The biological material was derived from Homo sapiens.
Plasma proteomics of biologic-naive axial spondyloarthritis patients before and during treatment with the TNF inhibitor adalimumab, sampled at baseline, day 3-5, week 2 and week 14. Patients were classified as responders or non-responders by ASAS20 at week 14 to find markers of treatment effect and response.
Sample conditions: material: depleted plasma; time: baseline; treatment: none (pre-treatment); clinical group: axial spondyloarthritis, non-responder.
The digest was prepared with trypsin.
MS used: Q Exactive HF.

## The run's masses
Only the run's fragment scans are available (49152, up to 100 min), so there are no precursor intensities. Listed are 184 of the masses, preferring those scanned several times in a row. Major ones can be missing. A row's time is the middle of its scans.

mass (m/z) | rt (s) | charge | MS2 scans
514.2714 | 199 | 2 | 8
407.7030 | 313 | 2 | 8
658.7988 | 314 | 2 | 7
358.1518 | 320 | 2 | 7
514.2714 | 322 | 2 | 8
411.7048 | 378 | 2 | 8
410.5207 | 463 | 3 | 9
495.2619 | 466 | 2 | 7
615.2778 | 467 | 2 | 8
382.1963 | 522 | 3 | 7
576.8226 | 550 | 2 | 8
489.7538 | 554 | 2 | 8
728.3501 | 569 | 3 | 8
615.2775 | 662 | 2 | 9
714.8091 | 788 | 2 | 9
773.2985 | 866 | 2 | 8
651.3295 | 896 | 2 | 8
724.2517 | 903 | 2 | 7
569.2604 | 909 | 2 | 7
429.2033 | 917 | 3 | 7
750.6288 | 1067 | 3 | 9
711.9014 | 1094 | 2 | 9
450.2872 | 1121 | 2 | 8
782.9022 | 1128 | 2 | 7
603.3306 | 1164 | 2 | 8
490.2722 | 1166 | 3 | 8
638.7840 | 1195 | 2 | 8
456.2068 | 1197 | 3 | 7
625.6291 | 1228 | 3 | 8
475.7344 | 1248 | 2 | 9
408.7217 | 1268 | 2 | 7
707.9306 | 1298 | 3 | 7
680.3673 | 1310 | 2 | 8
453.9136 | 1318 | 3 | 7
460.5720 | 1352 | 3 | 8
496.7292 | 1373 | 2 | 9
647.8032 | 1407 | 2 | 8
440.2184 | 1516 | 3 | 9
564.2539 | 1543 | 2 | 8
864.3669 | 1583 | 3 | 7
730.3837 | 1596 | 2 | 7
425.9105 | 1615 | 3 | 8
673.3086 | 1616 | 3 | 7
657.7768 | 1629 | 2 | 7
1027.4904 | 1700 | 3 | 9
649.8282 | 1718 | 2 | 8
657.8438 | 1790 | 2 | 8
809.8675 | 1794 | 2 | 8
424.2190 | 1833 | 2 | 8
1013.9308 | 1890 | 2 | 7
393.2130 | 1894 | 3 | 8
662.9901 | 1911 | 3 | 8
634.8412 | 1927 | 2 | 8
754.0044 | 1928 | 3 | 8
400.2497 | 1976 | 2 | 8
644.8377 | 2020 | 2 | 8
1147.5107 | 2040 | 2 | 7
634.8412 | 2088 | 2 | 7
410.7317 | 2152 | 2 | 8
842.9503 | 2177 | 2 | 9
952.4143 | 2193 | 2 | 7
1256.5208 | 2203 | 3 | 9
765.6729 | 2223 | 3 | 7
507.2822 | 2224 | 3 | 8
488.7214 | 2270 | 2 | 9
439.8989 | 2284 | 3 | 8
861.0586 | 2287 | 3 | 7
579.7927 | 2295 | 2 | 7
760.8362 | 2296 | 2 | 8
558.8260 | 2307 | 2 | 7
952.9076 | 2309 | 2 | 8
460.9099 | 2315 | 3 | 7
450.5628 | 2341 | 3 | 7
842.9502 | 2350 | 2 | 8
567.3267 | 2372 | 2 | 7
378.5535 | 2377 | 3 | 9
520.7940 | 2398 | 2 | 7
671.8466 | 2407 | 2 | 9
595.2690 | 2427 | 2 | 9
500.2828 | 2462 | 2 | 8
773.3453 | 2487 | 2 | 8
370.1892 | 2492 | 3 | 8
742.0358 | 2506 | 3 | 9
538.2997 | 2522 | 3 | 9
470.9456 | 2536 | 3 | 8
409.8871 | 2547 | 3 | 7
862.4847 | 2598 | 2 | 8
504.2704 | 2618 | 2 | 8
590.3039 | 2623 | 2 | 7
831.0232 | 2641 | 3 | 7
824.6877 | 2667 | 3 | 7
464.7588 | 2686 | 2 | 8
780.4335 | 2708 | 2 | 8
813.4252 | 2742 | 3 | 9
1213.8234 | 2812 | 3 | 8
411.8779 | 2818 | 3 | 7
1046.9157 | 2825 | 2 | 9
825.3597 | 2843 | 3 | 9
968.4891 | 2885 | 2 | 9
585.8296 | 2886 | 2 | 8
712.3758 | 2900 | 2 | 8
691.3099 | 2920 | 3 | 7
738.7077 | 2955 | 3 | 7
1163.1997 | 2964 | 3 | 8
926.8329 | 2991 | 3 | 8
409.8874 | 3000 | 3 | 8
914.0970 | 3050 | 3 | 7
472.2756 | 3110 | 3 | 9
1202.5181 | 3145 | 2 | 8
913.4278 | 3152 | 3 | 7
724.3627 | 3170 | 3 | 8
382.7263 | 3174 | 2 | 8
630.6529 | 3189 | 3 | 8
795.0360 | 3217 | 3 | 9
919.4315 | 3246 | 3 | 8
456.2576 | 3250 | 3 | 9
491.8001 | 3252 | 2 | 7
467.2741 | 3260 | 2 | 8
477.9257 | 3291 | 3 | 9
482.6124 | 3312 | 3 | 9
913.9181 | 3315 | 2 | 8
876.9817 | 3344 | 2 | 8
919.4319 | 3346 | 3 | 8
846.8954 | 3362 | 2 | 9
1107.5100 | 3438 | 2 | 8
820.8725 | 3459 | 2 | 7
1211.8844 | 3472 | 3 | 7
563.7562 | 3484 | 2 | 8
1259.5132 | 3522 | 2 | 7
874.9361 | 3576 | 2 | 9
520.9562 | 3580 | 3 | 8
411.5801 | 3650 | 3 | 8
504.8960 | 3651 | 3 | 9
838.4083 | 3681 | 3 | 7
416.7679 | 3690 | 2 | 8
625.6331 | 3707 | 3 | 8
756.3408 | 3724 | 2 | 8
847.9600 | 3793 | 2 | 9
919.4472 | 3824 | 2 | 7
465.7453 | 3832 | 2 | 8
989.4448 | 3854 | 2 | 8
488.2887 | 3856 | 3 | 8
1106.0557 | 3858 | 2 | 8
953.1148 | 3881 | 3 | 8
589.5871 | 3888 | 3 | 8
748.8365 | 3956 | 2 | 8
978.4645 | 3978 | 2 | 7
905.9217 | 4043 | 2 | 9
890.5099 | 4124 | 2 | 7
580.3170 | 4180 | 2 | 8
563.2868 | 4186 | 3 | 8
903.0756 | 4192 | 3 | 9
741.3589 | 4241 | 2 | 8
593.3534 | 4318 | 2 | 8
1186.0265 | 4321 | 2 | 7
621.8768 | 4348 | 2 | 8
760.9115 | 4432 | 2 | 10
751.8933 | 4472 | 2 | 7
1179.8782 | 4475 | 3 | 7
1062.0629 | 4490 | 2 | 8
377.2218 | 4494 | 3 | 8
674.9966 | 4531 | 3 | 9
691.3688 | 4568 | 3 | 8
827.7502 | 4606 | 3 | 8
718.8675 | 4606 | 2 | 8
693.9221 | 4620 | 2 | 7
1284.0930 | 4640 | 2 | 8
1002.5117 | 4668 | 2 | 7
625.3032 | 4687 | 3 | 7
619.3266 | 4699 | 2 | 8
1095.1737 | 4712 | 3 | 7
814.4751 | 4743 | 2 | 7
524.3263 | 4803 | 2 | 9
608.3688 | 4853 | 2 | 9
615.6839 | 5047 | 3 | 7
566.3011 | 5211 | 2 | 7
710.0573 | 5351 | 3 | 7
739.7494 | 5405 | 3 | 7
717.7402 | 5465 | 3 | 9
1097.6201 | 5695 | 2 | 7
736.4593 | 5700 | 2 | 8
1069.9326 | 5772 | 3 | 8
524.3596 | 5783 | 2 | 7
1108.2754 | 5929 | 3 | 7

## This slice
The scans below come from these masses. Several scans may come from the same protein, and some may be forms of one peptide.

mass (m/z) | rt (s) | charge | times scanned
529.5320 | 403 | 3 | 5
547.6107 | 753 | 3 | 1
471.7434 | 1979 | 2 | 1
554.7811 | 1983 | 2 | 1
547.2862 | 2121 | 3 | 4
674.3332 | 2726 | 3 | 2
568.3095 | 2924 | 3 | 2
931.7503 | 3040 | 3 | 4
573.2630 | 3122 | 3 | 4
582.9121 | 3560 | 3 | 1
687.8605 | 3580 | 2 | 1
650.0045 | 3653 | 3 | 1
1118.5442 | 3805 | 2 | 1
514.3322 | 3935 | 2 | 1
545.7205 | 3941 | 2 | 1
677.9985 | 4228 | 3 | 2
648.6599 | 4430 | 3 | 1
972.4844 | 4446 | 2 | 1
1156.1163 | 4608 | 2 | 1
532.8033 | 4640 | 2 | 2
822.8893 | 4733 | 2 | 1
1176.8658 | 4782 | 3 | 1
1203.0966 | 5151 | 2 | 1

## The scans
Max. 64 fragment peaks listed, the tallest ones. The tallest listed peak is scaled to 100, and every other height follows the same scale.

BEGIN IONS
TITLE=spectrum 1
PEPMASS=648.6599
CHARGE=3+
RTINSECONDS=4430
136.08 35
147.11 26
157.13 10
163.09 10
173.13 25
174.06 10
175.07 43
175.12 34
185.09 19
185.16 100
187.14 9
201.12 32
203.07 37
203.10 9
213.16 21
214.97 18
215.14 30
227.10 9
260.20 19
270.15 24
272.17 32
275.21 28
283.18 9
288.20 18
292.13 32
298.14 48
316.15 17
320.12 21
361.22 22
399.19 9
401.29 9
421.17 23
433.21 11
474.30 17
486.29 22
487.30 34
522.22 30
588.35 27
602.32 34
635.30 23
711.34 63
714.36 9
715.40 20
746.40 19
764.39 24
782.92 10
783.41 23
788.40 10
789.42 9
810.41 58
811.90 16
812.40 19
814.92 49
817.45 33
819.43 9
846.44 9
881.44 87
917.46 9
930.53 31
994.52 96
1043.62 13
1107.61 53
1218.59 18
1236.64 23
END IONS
Leading candidate: DSITTW[+3.9949]EILAVSM[+15.9949]SDKK - 0.85 / anything else - 0.15
Source protein: Complement C3 (C3, P01024)
Ion assignments: 147.11 y1 | 175.07 a2 | 203.07 b2 | 275.21 y2 | 298.14 b3-H2O | 316.15 b3 | 399.19 b4-H2O | 421.17 internal-TW[+3.9949]E | 433.21 internal-W[+3.9949]EI | 522.22 internal-TTW[+3.9949]E | 711.34 y6 | 764.39 y13²⁺ | 782.92 y14-CH4SO²⁺ | 810.41 y7 | 814.92 y14²⁺ | 817.45 y8-CH4SO | 881.44 y8 | 930.53 y9-CH4SO | 994.52 y9 | 1043.62 y10-CH4SO | 1107.61 y10 | 1236.64 y11

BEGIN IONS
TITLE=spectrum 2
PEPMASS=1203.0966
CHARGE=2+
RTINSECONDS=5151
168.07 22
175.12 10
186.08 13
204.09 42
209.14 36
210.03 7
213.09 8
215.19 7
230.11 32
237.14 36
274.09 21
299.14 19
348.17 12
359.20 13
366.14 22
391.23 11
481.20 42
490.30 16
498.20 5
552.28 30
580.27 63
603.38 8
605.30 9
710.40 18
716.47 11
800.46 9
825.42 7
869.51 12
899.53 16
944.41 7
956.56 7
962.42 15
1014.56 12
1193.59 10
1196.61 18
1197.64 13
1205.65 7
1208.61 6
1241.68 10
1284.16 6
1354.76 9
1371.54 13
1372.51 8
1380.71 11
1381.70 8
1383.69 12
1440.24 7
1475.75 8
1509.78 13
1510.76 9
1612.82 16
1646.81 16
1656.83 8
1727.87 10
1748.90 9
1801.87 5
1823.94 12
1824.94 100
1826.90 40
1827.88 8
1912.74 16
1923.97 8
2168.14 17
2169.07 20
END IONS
Leading candidate: HVEDVPAFQ[+0.9840]ALGSLNDLQFFR picked at isotope +1 - 0.90
Source protein: Zinc-alpha-2-glycoprotein (AZGP1, P25311)
Ion assignments: 175.12 y1 | 209.14 a2 | 237.14 b2 | 348.17 b3-H2O | 481.20 b4 | 552.28 a5 | 580.27 b5 | 710.40 y5 | 825.42 y6 | 1193.59 p-H2O²⁺ | 1196.61 y10 | 1208.61 b11 | 1380.71 y12 | 1509.78 y13 | 1656.83 y14 | 1727.87 y15 | 1824.94 y16 | 1923.97 y17

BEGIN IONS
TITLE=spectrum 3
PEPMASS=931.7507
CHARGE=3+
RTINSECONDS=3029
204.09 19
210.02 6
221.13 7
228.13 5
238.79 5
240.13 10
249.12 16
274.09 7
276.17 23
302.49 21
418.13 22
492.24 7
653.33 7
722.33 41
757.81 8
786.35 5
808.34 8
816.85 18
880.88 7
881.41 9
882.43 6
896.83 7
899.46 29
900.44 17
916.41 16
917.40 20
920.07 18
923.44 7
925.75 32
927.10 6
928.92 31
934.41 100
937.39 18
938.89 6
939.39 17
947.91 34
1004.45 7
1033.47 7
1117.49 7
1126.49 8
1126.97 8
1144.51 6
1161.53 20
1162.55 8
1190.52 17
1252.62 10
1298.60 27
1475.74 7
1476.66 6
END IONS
Leading candidate: EGVQKEDIPPADLSDQVPDTESETR + a calcium ion in place of two protons (+37.947 Da) (site open) - 0.40 / anything else - 0.60
Source protein: Complement C3 (C3, P01024), if the peptide is right
Ion assignments: 228.13 internal-VQ | 276.17 y2 | 492.24 y4 | 653.33 b6-H2O | 722.33 y6 | 757.81 y13²⁺ | 786.35 b7 | 808.34 b15-NH3²⁺ | 816.85 b15²⁺ | 880.88 b16²⁺ | 882.43 b8-NH3 | 899.46 b8 | 916.41 y8-H2O | 917.40 y8-NH3 | 925.75 p-H2O³⁺ | 934.41 y8 | 938.89 y17-H2O²⁺ | 939.39 y17-NH3²⁺ | 947.91 y17²⁺ | 1004.45 y18²⁺ | 1033.47 y9 | 1117.49 y20-H2O²⁺ | 1126.49 y20²⁺ | 1144.51 y10-NH3 | 1161.53 y10 | 1190.52 y21²⁺

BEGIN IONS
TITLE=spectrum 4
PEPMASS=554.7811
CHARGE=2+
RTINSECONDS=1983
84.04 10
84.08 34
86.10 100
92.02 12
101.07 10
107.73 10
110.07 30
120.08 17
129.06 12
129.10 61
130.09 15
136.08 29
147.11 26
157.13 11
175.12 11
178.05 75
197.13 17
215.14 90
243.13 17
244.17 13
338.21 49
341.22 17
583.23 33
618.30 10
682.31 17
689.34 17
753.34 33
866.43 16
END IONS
Leading candidate: EILAVSM[+15.9949]SDK - 0.99
Source protein: Complement C3 (C3, P01024)
Ion assignments: 84.04 immonium E-H2O | 84.08 immonium K-NH3 | 86.10 immonium L/I | 129.10 y1-H2O | 130.09 y1-NH3 | 147.11 y1 | 215.14 a2 | 243.13 b2 | 338.21 b3-H2O | 583.23 y5 | 682.31 y6 | 753.34 y7 | 866.43 y8

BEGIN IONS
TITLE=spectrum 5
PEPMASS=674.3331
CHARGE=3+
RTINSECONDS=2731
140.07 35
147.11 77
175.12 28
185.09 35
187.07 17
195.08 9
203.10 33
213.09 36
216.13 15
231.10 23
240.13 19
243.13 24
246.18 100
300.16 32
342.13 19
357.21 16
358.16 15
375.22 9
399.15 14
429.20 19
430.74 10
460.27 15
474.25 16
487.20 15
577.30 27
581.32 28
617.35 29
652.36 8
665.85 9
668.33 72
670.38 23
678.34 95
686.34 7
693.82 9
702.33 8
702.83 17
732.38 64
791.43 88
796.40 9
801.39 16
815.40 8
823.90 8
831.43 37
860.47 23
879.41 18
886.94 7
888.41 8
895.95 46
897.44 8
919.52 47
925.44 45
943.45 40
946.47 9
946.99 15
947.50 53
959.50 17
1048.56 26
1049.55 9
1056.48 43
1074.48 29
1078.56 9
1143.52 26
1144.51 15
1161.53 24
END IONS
Leading candidate: ETEGLRQEMSKDLEEVK - 0.99
Source protein: Apolipoprotein A-I (APOA1, P02647)
Ion assignments: 147.11 y1 | 203.10 a2 | 213.09 b2-H2O | 216.13 internal-SK | 231.10 b2 | 243.13 internal-LE | 246.18 y2 | 342.13 b3-H2O | 357.21 y3-H2O | 358.16 internal-DLE | 375.22 y3 | 399.15 b4-H2O | 430.74 y7²⁺ | 474.25 y8²⁺ | 617.35 y5 | 668.33 y11²⁺ | 686.34 b6 | 693.82 b12-H2O²⁺ | 702.83 b12²⁺ | 732.38 y6 | 796.40 b7-H2O | 823.90 b14²⁺ | 831.43 y14²⁺ | 860.47 y7 | 879.41 b15-H2O²⁺ | 886.94 y15-H2O²⁺ | 888.41 b15²⁺ | 895.95 y15²⁺ | 925.44 b8-H2O | 943.45 b8 | 946.47 y16²⁺ | 947.50 y8 | 1056.48 b9-H2O | 1074.48 b9 | 1078.56 y9 | 1143.52 b10-H2O | 1144.51 b10-NH3 | 1161.53 b10
Likely interfering peptide: ADLEKLTSLSDR [z=2] - 175.12 y1 | 187.07 b2 | 300.16 b3 | 429.20 b4 | 577.30 y5 | 670.38 b6 | 678.34 y6 | 791.43 y7 | 919.52 y8 | 1048.56 y9

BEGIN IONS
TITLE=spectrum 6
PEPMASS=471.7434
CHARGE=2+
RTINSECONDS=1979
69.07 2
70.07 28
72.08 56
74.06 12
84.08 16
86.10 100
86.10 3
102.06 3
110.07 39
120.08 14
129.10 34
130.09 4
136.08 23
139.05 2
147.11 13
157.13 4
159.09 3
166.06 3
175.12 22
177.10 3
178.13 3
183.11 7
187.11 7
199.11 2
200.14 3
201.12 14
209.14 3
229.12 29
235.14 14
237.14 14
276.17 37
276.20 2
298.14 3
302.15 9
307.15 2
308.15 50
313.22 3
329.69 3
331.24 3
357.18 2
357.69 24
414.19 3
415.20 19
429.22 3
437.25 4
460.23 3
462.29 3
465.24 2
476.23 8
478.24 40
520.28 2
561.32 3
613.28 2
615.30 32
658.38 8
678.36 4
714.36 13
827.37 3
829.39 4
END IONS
Leading candidate: IDVHW[+15.9949]TR - 0.90
Source protein: Zinc-alpha-2-glycoprotein (AZGP1, P25311)
Ion assignments: 72.08 immonium V | 74.06 immonium T | 86.10 immonium L/I | 110.07 immonium H | 159.09 immonium W | 175.12 y1 | 201.12 a2 | 209.14 internal-VH-CO | 229.12 b2 | 237.14 internal-VH | 276.17 y2 | 308.15 y4²⁺ | 357.69 y5²⁺ | 415.20 y6²⁺ | 437.25 a4 | 460.23 y3-H2O | 465.24 b4 | 478.24 y3 | 615.30 y4 | 714.36 y5 | 829.39 y6

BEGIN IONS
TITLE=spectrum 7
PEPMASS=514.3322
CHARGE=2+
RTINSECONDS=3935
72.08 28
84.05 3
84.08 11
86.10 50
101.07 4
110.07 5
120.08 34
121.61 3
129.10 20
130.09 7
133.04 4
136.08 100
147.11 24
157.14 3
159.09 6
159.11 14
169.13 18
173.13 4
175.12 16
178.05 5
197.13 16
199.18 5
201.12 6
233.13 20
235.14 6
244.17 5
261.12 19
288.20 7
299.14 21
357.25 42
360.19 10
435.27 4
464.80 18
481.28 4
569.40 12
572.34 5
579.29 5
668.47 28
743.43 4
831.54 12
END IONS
Leading candidate: VPYVIVPLK - 0.99
Source protein: Complement C3 (C3, P01024)
Ion assignments: 72.08 immonium V | 84.08 immonium K-NH3 | 86.10 immonium L/I | 129.10 y1-H2O | 130.09 y1-NH3 | 136.08 immonium Y | 147.11 y1 | 169.13 a2 | 197.13 b2 | 233.13 internal-PY-CO | 261.12 internal-PY | 357.25 y3 | 360.19 b3 | 464.80 y8²⁺ | 569.40 y5 | 572.34 b5 | 668.47 y6 | 831.54 y7

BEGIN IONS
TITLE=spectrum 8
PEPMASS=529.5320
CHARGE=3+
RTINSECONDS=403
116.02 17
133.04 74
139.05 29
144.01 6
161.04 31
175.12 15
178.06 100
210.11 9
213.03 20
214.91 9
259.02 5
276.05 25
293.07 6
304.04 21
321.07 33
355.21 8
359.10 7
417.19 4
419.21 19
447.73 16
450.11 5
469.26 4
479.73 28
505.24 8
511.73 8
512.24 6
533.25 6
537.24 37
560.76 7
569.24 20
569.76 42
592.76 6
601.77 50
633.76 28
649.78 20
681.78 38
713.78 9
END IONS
Leading candidate: C[+57.0215]C[+57.0215]EDGM[+15.9949]RENPM[+15.9949]R - 0.99
Source protein: Complement C3 (C3, P01024)
Ion assignments: 133.04 a1 | 175.12 y1 | 210.11 y3²⁺ | 293.07 a2 | 321.07 b2 | 355.21 y3-CH4SO | 419.21 y3 | 450.11 b3 | 479.73 y8-CH4SO²⁺ | 511.73 y8²⁺ | 533.25 y4 | 537.24 y9-CH4SO²⁺ | 569.24 y9²⁺ | 601.77 y10-CH4SO²⁺ | 633.76 y10²⁺ | 681.78 y11-CH4SO²⁺ | 713.78 y11²⁺

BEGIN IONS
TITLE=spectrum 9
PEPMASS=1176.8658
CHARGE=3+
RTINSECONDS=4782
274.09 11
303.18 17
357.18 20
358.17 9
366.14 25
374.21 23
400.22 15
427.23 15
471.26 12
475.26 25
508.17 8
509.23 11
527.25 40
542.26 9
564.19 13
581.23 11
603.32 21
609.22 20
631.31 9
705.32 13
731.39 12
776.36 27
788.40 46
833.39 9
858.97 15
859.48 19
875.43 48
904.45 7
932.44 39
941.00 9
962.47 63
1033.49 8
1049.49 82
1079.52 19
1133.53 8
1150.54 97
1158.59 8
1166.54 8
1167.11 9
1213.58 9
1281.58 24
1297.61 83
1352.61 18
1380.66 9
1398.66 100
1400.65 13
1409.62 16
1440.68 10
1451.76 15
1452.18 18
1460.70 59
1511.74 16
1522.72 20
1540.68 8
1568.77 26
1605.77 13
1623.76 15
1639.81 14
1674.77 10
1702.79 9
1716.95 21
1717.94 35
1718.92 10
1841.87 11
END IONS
Leading candidate: ADIGC[+47.9847]TPGSGKDYAGVFSDAGLTFTSSSGQQTAQR - 0.90
Source protein: Complement C3 (C3, P01024)
Ion assignments: 303.18 y2 | 357.18 b4 | 358.17 internal-QQT | 374.21 y3 | 427.23 internal-PGSGK | 475.26 y4 | 508.17 b5 | 542.26 internal-PGSGKD | 581.23 a6 | 603.32 y5 | 609.22 b6 | 731.39 y6 | 788.40 y7 | 875.43 y8 | 962.47 y9 | 1049.49 y10 | 1133.53 y11-NH3 | 1150.54 y11 | 1297.61 y12 | 1380.66 y13-H2O | 1398.66 y13 | 1452.18 y29-NH3²⁺ | 1460.70 y29²⁺ | 1511.74 y14 | 1568.77 y15 | 1639.81 y16 | 1841.87 y18

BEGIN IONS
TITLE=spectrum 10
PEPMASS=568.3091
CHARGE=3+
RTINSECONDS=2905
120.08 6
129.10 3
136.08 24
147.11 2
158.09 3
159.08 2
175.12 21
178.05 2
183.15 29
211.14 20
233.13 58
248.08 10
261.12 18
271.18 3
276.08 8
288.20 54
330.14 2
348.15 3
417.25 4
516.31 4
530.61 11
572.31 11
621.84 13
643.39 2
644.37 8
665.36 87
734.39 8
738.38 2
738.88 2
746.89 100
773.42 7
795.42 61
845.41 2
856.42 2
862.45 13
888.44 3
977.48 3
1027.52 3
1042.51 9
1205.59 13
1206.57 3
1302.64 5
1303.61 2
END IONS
Leading candidate: LPYSVVRN[+0.9840]EQVEIR - 0.98
Source protein: Complement C3 (C3, P01024)
Ion assignments: 136.08 immonium Y | 158.09 y1-NH3 | 175.12 y1 | 183.15 a2 | 211.14 b2 | 233.13 internal-PY-CO | 261.12 internal-PY | 271.18 y2-NH3 | 288.20 y2 | 330.14 internal-PYS-H2O | 348.15 internal-PYS | 417.25 y3 | 516.31 y4 | 530.61 y13³⁺ | 572.31 y9²⁺ | 621.84 y10²⁺ | 644.37 y5 | 665.36 y11²⁺ | 738.38 y12-NH3²⁺ | 738.88 y12-NH3²⁺ isotope | 746.89 y12²⁺ | 773.42 y6 | 795.42 y13²⁺ | 888.44 y7 | 1027.52 y8-NH3 | 1042.51 b9-NH3

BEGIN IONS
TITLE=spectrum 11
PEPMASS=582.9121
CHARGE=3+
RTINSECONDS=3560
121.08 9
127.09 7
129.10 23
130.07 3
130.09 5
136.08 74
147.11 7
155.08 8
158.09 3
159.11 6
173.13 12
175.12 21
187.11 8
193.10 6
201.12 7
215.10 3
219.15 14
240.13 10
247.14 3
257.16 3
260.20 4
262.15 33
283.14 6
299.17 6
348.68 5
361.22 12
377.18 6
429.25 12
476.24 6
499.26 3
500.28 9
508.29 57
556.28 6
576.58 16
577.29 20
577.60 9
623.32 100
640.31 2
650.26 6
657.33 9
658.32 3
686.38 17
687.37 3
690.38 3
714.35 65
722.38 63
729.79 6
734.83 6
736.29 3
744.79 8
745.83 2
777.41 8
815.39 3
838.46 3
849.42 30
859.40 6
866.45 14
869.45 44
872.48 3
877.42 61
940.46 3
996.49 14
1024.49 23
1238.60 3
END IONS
Leading candidate: none found
A peptide near this m/z would explain some peaks: VRGGEGTGYFVDFSVR [z=3] - 175.12 y1 | 361.22 y3 | 499.26 b5 | 508.29 y4 | 556.28 b6 | 623.32 y5 | 714.35 b8 | 722.38 y6 | 869.45 y7 | 877.42 b9 | 1024.49 b10

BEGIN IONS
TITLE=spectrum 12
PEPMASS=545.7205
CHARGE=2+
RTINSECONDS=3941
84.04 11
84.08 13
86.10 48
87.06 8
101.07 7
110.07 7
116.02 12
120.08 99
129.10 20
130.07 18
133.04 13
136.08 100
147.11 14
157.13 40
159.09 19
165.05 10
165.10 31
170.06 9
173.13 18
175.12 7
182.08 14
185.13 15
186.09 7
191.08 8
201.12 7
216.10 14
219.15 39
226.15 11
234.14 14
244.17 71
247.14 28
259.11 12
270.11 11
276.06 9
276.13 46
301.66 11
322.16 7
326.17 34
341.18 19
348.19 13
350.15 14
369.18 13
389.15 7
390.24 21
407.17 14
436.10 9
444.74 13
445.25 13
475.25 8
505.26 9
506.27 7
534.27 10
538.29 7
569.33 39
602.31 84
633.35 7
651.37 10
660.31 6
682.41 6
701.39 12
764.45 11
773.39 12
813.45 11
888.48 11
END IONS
Leading candidate: unknown

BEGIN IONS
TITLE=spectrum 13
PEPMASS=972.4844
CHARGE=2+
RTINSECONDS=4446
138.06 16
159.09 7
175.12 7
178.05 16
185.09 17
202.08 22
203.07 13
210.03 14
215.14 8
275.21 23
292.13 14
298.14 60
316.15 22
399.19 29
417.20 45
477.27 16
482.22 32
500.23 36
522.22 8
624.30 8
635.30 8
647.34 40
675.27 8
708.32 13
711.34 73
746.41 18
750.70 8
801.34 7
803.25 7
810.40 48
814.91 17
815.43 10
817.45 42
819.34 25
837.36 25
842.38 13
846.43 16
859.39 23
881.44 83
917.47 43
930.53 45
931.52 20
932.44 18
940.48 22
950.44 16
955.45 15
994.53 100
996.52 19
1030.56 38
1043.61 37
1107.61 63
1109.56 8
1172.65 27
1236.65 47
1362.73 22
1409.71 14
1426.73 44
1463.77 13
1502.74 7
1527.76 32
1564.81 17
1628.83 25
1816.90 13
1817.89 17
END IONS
The same neutral mass as scan 1, at another charge and at about the same time. Recurring here: that scan's y2, y6, y7, y8, y9, y10, y11 and y14²⁺.
Leading candidate: DSITTW[+3.9949]EILAVSM[+15.9949]SDKK - 0.90
Source protein: Complement C3 (C3, P01024)
Ion assignments: 159.09 immonium W | 203.07 b2 | 215.14 internal-IT | 275.21 y2 | 292.13 internal-TW[+3.9949] | 298.14 b3-H2O | 316.15 b3 | 399.19 b4-H2O | 417.20 b4 | 477.27 y4 | 500.23 b5-H2O | 522.22 internal-TTW[+3.9949]E | 624.30 y5 | 647.34 y6-CH4SO | 708.32 b6 | 711.34 y6 | 746.41 y7-CH4SO | 810.40 y7 | 814.91 y14²⁺ | 817.45 y8-CH4SO | 819.34 b7-H2O | 837.36 b7 | 881.44 y8 | 930.53 y9-CH4SO | 932.44 b8-H2O | 940.48 p-CH4SO²⁺ | 950.44 b8 | 994.53 y9 | 1043.61 y10-CH4SO | 1107.61 y10 | 1172.65 y11-CH4SO | 1236.65 y11 | 1362.73 y12-CH4SO | 1409.71 y12-NH3 | 1426.73 y12 | 1463.77 y13-CH4SO | 1527.76 y13 | 1564.81 y14-CH4SO | 1628.83 y14

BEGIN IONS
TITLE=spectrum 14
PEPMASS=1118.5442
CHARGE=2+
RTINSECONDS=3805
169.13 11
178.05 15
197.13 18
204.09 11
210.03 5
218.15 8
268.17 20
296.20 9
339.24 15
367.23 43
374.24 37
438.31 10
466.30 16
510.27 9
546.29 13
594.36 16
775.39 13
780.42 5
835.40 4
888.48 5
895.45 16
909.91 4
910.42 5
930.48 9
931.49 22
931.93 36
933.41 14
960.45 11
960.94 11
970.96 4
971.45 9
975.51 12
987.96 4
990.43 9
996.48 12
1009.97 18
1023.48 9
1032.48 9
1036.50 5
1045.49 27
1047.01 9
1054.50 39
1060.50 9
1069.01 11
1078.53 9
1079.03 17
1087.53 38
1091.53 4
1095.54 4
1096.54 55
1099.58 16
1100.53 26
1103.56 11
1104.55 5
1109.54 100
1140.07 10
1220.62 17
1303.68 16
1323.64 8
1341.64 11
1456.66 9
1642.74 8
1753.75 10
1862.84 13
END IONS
Leading candidate: VPVAVQGEDTVQSLTQGDGVAK plus a calcium ion in place of two protons (+37.947 Da), site not determined - 0.90
Source protein: Complement C3 (C3, P01024)
Ion assignments: 169.13 a2 | 197.13 b2 | 218.15 y2 | 268.17 internal-PVA | 296.20 b3 | 339.24 a4 | 367.23 b4 | 374.24 y4 | 438.31 a5 | 466.30 b5 | 546.29 y6 | 594.36 b6 | 775.39 y8 | 780.42 b8 | 888.48 y9 | 933.41 b9 | 970.96 y19²⁺ | 975.51 y10 | 1060.50 y21-NH3²⁺ | 1069.01 y21²⁺ | 1103.56 y11 | 1109.54 p-H2O²⁺ | 1303.68 y13 | 1456.66 y14 | 1642.74 y16 | 1753.75 y17-NH3 | 1862.84 b18

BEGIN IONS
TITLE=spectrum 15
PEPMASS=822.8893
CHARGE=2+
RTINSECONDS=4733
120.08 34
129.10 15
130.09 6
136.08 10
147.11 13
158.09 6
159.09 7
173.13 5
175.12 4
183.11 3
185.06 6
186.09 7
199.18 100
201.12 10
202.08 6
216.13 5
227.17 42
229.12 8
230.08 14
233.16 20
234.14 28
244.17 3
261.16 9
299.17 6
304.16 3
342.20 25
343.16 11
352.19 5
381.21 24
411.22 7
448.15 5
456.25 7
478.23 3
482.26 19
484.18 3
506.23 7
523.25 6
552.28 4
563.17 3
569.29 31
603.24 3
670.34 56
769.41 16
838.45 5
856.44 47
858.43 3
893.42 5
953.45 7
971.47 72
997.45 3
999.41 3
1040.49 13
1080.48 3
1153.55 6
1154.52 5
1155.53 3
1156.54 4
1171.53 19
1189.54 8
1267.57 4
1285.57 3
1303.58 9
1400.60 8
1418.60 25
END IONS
Leading candidate: LLDNW[+31.9898]DSVTSTFSK - 0.90
Source protein: Apolipoprotein A-I (APOA1, P02647)
Ion assignments: 120.08 immonium F | 129.10 y1-H2O | 130.09 y1-NH3 | 147.11 y1 | 159.09 immonium W | 173.13 internal-VT-CO | 183.11 internal-VT-H2O | 199.18 a2 | 201.12 internal-VT | 202.08 internal-DN-CO | 216.13 y2-H2O | 227.17 b2 | 229.12 internal-LD | 230.08 internal-DN | 234.14 y2 | 342.20 b3 | 343.16 internal-LDN | 381.21 y3 | 448.15 internal-DNW[+31.9898] | 456.25 b4 | 482.26 y4 | 563.17 internal-DNW[+31.9898]D | 569.29 y5 | 670.34 y6 | 769.41 y7 | 856.44 y8 | 953.45 y9-H2O | 971.47 y9 | 1171.53 y10-H2O | 1189.54 y10 | 1285.57 y11-H2O | 1303.58 y11 | 1400.60 y12-H2O | 1418.60 y12

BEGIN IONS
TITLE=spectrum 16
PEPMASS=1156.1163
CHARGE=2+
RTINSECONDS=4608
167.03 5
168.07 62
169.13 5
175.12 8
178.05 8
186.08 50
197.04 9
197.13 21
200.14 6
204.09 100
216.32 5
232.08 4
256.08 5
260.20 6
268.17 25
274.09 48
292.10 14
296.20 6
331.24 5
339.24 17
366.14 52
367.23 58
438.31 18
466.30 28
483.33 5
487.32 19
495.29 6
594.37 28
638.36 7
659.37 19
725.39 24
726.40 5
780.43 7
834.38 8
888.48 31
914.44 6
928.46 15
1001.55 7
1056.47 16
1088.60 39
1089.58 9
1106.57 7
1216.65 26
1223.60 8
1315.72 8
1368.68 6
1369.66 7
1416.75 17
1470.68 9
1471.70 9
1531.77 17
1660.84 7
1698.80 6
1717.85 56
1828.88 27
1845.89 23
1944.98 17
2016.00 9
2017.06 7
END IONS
Compared with scan 14, this peptide measures about 75.14 Da heavier. The peaks in common include scan 14's b2, b3, b4, b5, b6 and b8. Shifted by that mass, divided by the ion's charge: scan 14's y16 to 1717.85 (y17 here), y21²⁺ to 1106.57 (y22²⁺ here).
Leading candidate: VPVAVQGEDTVQSLTQGDGVAKL - 0.99
Source protein: Complement C3 (C3, P01024)
Ion assignments: 169.13 a2 | 197.13 b2 | 200.14 internal-AK | 260.20 y2 | 268.17 internal-PVA | 296.20 b3 | 331.24 y3 | 339.24 a4 | 367.23 b4 | 438.31 a5 | 466.30 b5 | 487.32 y5 | 495.29 internal-PVAVQ | 594.37 b6 | 659.37 y7 | 780.43 b8 | 888.48 y9 | 914.44 y18-H2O²⁺ | 1001.55 y10 | 1088.60 y11 | 1106.57 y22²⁺ | 1216.65 y12 | 1315.72 y13 | 1416.75 y14 | 1531.77 y15 | 1660.84 y16 | 1717.85 y17 | 1828.88 y18-NH3 | 1845.89 y18 | 1944.98 y19 | 2016.00 y20

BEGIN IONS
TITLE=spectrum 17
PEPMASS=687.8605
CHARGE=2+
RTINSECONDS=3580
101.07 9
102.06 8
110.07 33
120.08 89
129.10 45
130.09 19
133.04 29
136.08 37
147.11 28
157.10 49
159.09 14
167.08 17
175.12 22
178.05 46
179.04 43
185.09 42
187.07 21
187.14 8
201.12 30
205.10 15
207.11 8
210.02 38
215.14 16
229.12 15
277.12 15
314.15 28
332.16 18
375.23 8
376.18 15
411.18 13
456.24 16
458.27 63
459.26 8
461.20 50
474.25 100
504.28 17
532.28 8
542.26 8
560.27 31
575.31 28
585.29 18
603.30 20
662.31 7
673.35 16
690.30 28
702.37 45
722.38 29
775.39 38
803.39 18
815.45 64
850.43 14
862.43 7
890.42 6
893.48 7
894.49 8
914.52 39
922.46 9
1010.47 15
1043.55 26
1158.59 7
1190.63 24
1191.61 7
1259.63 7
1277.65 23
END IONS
Leading candidate: PSFEVIVEPTEK - 0.99
Source protein: Complement C3 (C3, P01024)
Ion assignments: 102.06 immonium E | 120.08 immonium F | 129.10 y1-H2O | 130.09 y1-NH3 | 147.11 y1 | 157.10 a2 | 167.08 b2-H2O | 185.09 b2 | 201.12 internal-EV-CO | 229.12 internal-EV | 277.12 internal-FE | 314.15 b3-H2O | 332.16 b3 | 376.18 internal-FEV | 456.24 y4-H2O | 461.20 b4 | 474.25 y4 | 532.28 a5 | 542.26 b5-H2O | 560.27 b5 | 585.29 y5-H2O | 603.30 y5 | 673.35 b6 | 702.37 y6 | 815.45 y7 | 914.52 y8 | 1043.55 y9 | 1190.63 y10 | 1277.65 y11

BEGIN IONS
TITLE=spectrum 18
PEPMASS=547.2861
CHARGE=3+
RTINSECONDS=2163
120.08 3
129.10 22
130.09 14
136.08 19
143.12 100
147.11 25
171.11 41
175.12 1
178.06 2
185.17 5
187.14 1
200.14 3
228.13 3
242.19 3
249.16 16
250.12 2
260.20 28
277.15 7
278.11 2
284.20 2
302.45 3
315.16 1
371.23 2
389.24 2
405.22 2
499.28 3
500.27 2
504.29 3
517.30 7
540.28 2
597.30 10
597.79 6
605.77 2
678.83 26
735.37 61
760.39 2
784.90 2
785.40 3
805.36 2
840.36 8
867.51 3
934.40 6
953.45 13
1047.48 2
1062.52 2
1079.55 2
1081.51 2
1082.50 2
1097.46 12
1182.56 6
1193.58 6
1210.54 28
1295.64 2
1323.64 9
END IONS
Leading candidate: AVLYNYRQN[+0.9840]QELK - 0.65 / AVLYNYRQ[+0.9840]NQELK - 0.30
The peaks do not settle the modification site.
Source protein: Complement C3 (C3, P01024)
Ion assignments, taking the likeliest candidate: 129.10 y1-H2O | 130.09 y1-NH3 | 136.08 immonium Y | 143.12 a2 | 147.11 y1 | 171.11 b2 | 242.19 y2-H2O | 249.16 internal-LY-CO | 250.12 internal-YN-CO | 260.20 y2 | 277.15 internal-LY | 278.11 internal-YN | 284.20 b3 | 371.23 y3-H2O | 389.24 y3 | 499.28 y4-H2O | 500.27 y4-NH3 | 517.30 y4 | 540.28 y8²⁺ | 597.30 y9²⁺ | 678.83 y10²⁺ | 735.37 y11²⁺ | 760.39 y6 | 784.90 y12²⁺ | 785.40 y12²⁺ isotope | 1062.52 y8-NH3 | 1079.55 y8 | 1193.58 y9

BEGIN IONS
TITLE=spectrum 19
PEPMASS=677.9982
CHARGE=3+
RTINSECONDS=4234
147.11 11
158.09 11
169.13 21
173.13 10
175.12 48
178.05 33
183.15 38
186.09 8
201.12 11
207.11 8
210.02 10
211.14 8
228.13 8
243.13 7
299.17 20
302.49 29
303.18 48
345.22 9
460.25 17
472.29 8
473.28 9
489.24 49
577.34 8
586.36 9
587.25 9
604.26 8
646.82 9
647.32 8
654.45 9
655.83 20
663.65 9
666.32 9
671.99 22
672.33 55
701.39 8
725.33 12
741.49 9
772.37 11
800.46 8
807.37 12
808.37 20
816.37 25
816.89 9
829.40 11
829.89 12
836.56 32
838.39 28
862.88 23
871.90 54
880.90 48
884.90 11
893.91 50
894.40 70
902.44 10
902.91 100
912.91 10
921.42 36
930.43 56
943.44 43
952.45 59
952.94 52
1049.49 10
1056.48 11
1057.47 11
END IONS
Leading candidate: not identified

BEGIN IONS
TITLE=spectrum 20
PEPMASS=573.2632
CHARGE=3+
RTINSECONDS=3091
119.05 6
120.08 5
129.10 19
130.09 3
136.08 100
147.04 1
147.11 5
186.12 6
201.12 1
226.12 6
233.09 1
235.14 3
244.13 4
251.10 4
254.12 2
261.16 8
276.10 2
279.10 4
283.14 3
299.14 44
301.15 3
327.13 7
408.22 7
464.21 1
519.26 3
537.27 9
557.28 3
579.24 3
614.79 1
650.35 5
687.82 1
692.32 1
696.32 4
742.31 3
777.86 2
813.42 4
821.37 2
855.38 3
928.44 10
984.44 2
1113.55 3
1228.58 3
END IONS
Leading candidate: YYYDGKDYIEFNK - 0.99
Source protein: Zinc-alpha-2-glycoprotein (AZGP1, P25311)
Ion assignments: 120.08 immonium F | 129.10 y1-H2O | 130.09 y1-NH3 | 136.08 immonium Y | 147.11 y1 | 186.12 internal-GK | 244.13 y2-NH3 | 251.10 internal-YD-CO | 261.16 y2 | 279.10 internal-YD | 299.14 a2 | 301.15 internal-DGK | 327.13 b2 | 408.22 y3 | 464.21 internal-YDGK | 519.26 y4-H2O | 537.27 y4 | 557.28 y9²⁺ | 614.79 y10²⁺ | 650.35 y5 | 687.82 y11-NH3²⁺ | 696.32 y11²⁺ | 777.86 y12²⁺ | 813.42 y6 | 928.44 y7 | 1113.55 y9 | 1228.58 y10

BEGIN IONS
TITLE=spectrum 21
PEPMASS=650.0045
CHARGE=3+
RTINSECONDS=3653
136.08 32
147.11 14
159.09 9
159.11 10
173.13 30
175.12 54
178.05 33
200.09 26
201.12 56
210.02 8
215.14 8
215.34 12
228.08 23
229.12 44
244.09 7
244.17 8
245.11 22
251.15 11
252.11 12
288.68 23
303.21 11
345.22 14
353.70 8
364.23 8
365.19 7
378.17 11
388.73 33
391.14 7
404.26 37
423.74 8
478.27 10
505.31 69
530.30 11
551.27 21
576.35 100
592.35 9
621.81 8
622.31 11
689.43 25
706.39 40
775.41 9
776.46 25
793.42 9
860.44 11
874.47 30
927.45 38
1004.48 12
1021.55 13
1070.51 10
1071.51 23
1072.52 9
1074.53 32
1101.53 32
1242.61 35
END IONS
Leading candidate: VELLHNPAFC[+47.9847]SLATTKR - 0.90
Source protein: Complement C3 (C3, P01024)
Ion assignments: 175.12 y1 | 201.12 a2 | 229.12 b2 | 251.15 internal-LH | 252.11 internal-HN | 288.68 y5²⁺ | 303.21 y2 | 345.22 y6²⁺ | 353.70 b6²⁺ | 364.23 internal-LLH | 365.19 internal-LHN | 388.73 y7²⁺ | 404.26 y3 | 478.27 internal-LLHN | 505.31 y4 | 576.35 y5 | 592.35 b5 | 621.81 y11²⁺ | 622.31 y11²⁺ isotope | 689.43 y6 | 706.39 b6 | 776.46 y7 | 860.44 y15²⁺ | 874.47 b8 | 927.45 y8 | 1021.55 b9 | 1074.53 y9 | 1242.61 y11

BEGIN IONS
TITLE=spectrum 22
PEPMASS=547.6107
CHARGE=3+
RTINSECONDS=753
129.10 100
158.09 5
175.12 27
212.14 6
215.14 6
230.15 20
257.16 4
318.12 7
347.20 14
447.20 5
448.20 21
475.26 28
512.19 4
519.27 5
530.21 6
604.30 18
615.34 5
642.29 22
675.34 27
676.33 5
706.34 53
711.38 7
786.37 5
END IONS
Leading candidate: TKKQELSEAEQATR with a sodium ion in place of a proton (+21.982 Da); the site is not settled - 0.90
Source protein: Complement C3 (C3, P01024)
Ion assignments: 158.09 y1-NH3 | 175.12 y1 | 212.14 b2-H2O | 230.15 b2 | 257.16 internal-KQ | 347.20 y3 | 448.20 y8-H2O²⁺ | 475.26 y4 | 604.30 y5 | 615.34 b5 | 642.29 y11²⁺ | 675.34 y6 | 706.34 y12²⁺

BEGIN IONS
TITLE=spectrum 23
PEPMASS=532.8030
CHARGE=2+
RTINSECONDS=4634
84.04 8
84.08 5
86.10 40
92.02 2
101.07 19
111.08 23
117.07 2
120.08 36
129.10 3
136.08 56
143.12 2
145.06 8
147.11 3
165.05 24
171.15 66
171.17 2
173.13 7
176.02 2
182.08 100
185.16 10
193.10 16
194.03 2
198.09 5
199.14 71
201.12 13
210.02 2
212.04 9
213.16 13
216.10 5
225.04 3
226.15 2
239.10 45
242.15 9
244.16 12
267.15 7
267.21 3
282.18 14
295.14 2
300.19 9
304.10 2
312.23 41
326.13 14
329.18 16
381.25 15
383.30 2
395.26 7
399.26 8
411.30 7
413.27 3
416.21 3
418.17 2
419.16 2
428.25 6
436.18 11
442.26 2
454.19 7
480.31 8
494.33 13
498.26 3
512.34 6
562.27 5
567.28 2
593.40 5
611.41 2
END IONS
Leading candidate: VVLVSLQSGY - 0.99
Source protein: Complement C3 (C3, P01024)
Ion assignments: 84.04 immonium Q-NH3 | 86.10 immonium L/I | 101.07 immonium Q | 117.07 internal-SG-CO | 136.08 immonium Y | 145.06 internal-SG | 171.15 a2 | 173.13 internal-SL-CO | 182.08 y1 | 185.16 internal-VL-CO | 198.09 internal-QS-H2O | 199.14 b2 | 201.12 internal-SL | 213.16 internal-VL | 216.10 internal-QS | 239.10 y2 | 242.15 internal-LQ | 282.18 internal-LVS-H2O | 300.19 internal-LVS | 312.23 b3 | 326.13 y3 | 329.18 internal-SLQ | 383.30 a4 | 399.26 internal-VLVS | 411.30 b4 | 413.27 internal-LVSL | 416.21 internal-SLQS | 428.25 internal-VSLQ | 436.18 y4-H2O | 454.19 y4 | 480.31 b5-H2O | 567.28 y5 | 593.40 b6-H2O | 611.41 b6

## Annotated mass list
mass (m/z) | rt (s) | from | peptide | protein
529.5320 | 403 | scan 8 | C[+57.0215]C[+57.0215]EDGM[+15.9949]RENPM[+15.9949]R | C3
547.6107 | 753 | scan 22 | TKKQELSEAEQATR with a sodium ion in place of a proton (+21.982 Da) (unlocalised) | C3
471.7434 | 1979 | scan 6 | IDVHW[+15.9949]TR | AZGP1
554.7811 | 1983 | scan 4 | EILAVSM[+15.9949]SDK | C3
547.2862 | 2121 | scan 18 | AVLYNYRQN[+0.9840]QELK (site uncertain) | C3
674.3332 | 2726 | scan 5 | ETEGLRQEMSKDLEEVK | APOA1
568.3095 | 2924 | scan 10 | LPYSVVRN[+0.9840]EQVEIR | C3
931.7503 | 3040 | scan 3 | EGVQKEDIPPADLSDQVPDTESETR plus a calcium ion in place of two protons (+37.947 Da), site not determined (only a guess) | C3, if the peptide is right
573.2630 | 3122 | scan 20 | YYYDGKDYIEFNK | AZGP1
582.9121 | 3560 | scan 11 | unassigned | -
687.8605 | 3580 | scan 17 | PSFEVIVEPTEK | C3
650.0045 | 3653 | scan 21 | VELLHNPAFC[+47.9847]SLATTKR | C3
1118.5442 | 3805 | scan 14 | VPVAVQGEDTVQSLTQGDGVAK with a calcium ion in place of two protons (+37.947 Da) (unlocalised) | C3
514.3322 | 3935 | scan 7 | VPYVIVPLK | C3
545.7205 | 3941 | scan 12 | unassigned | -
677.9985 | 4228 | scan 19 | unassigned | -
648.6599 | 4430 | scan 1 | DSITTW[+3.9949]EILAVSM[+15.9949]SDKK | C3
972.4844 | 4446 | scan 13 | DSITTW[+3.9949]EILAVSM[+15.9949]SDKK | C3
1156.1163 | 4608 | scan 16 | VPVAVQGEDTVQSLTQGDGVAKL | C3
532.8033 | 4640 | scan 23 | VVLVSLQSGY | C3
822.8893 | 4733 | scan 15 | LLDNW[+31.9898]DSVTSTFSK | APOA1
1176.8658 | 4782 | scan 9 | ADIGC[+47.9847]TPGSGKDYAGVFSDAGLTFTSSSGQQTAQR | C3
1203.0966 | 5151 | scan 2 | HVEDVPAFQ[+0.9840]ALGSLNDLQFFR picked at isotope +1 | AZGP1

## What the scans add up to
- Scans 1, 4, 7, 8, 9, 10, 13, 14, 16, 17, 18, 21, 22 and 23: 13 peptides of Complement C3 (C3, P01024). These scans cover residues 120-129, 230-241, 387-409, 426-439, 623-657, 693-704, 797-813, 835-861, 864-880 and 896-904 of its 1663 residues. Scan 3 may belong here too.
- Scans 2, 6 and 20: 3 peptides of Zinc-alpha-2-glycoprotein (AZGP1, P25311). These scans cover residues 40-60, 137-149 and 235-241 of its 298 residues.
- Scans 5 and 15: 2 peptides of Apolipoprotein A-I (APOA1, P02647). These scans cover residues 70-83 and 102-118 of its 267 residues.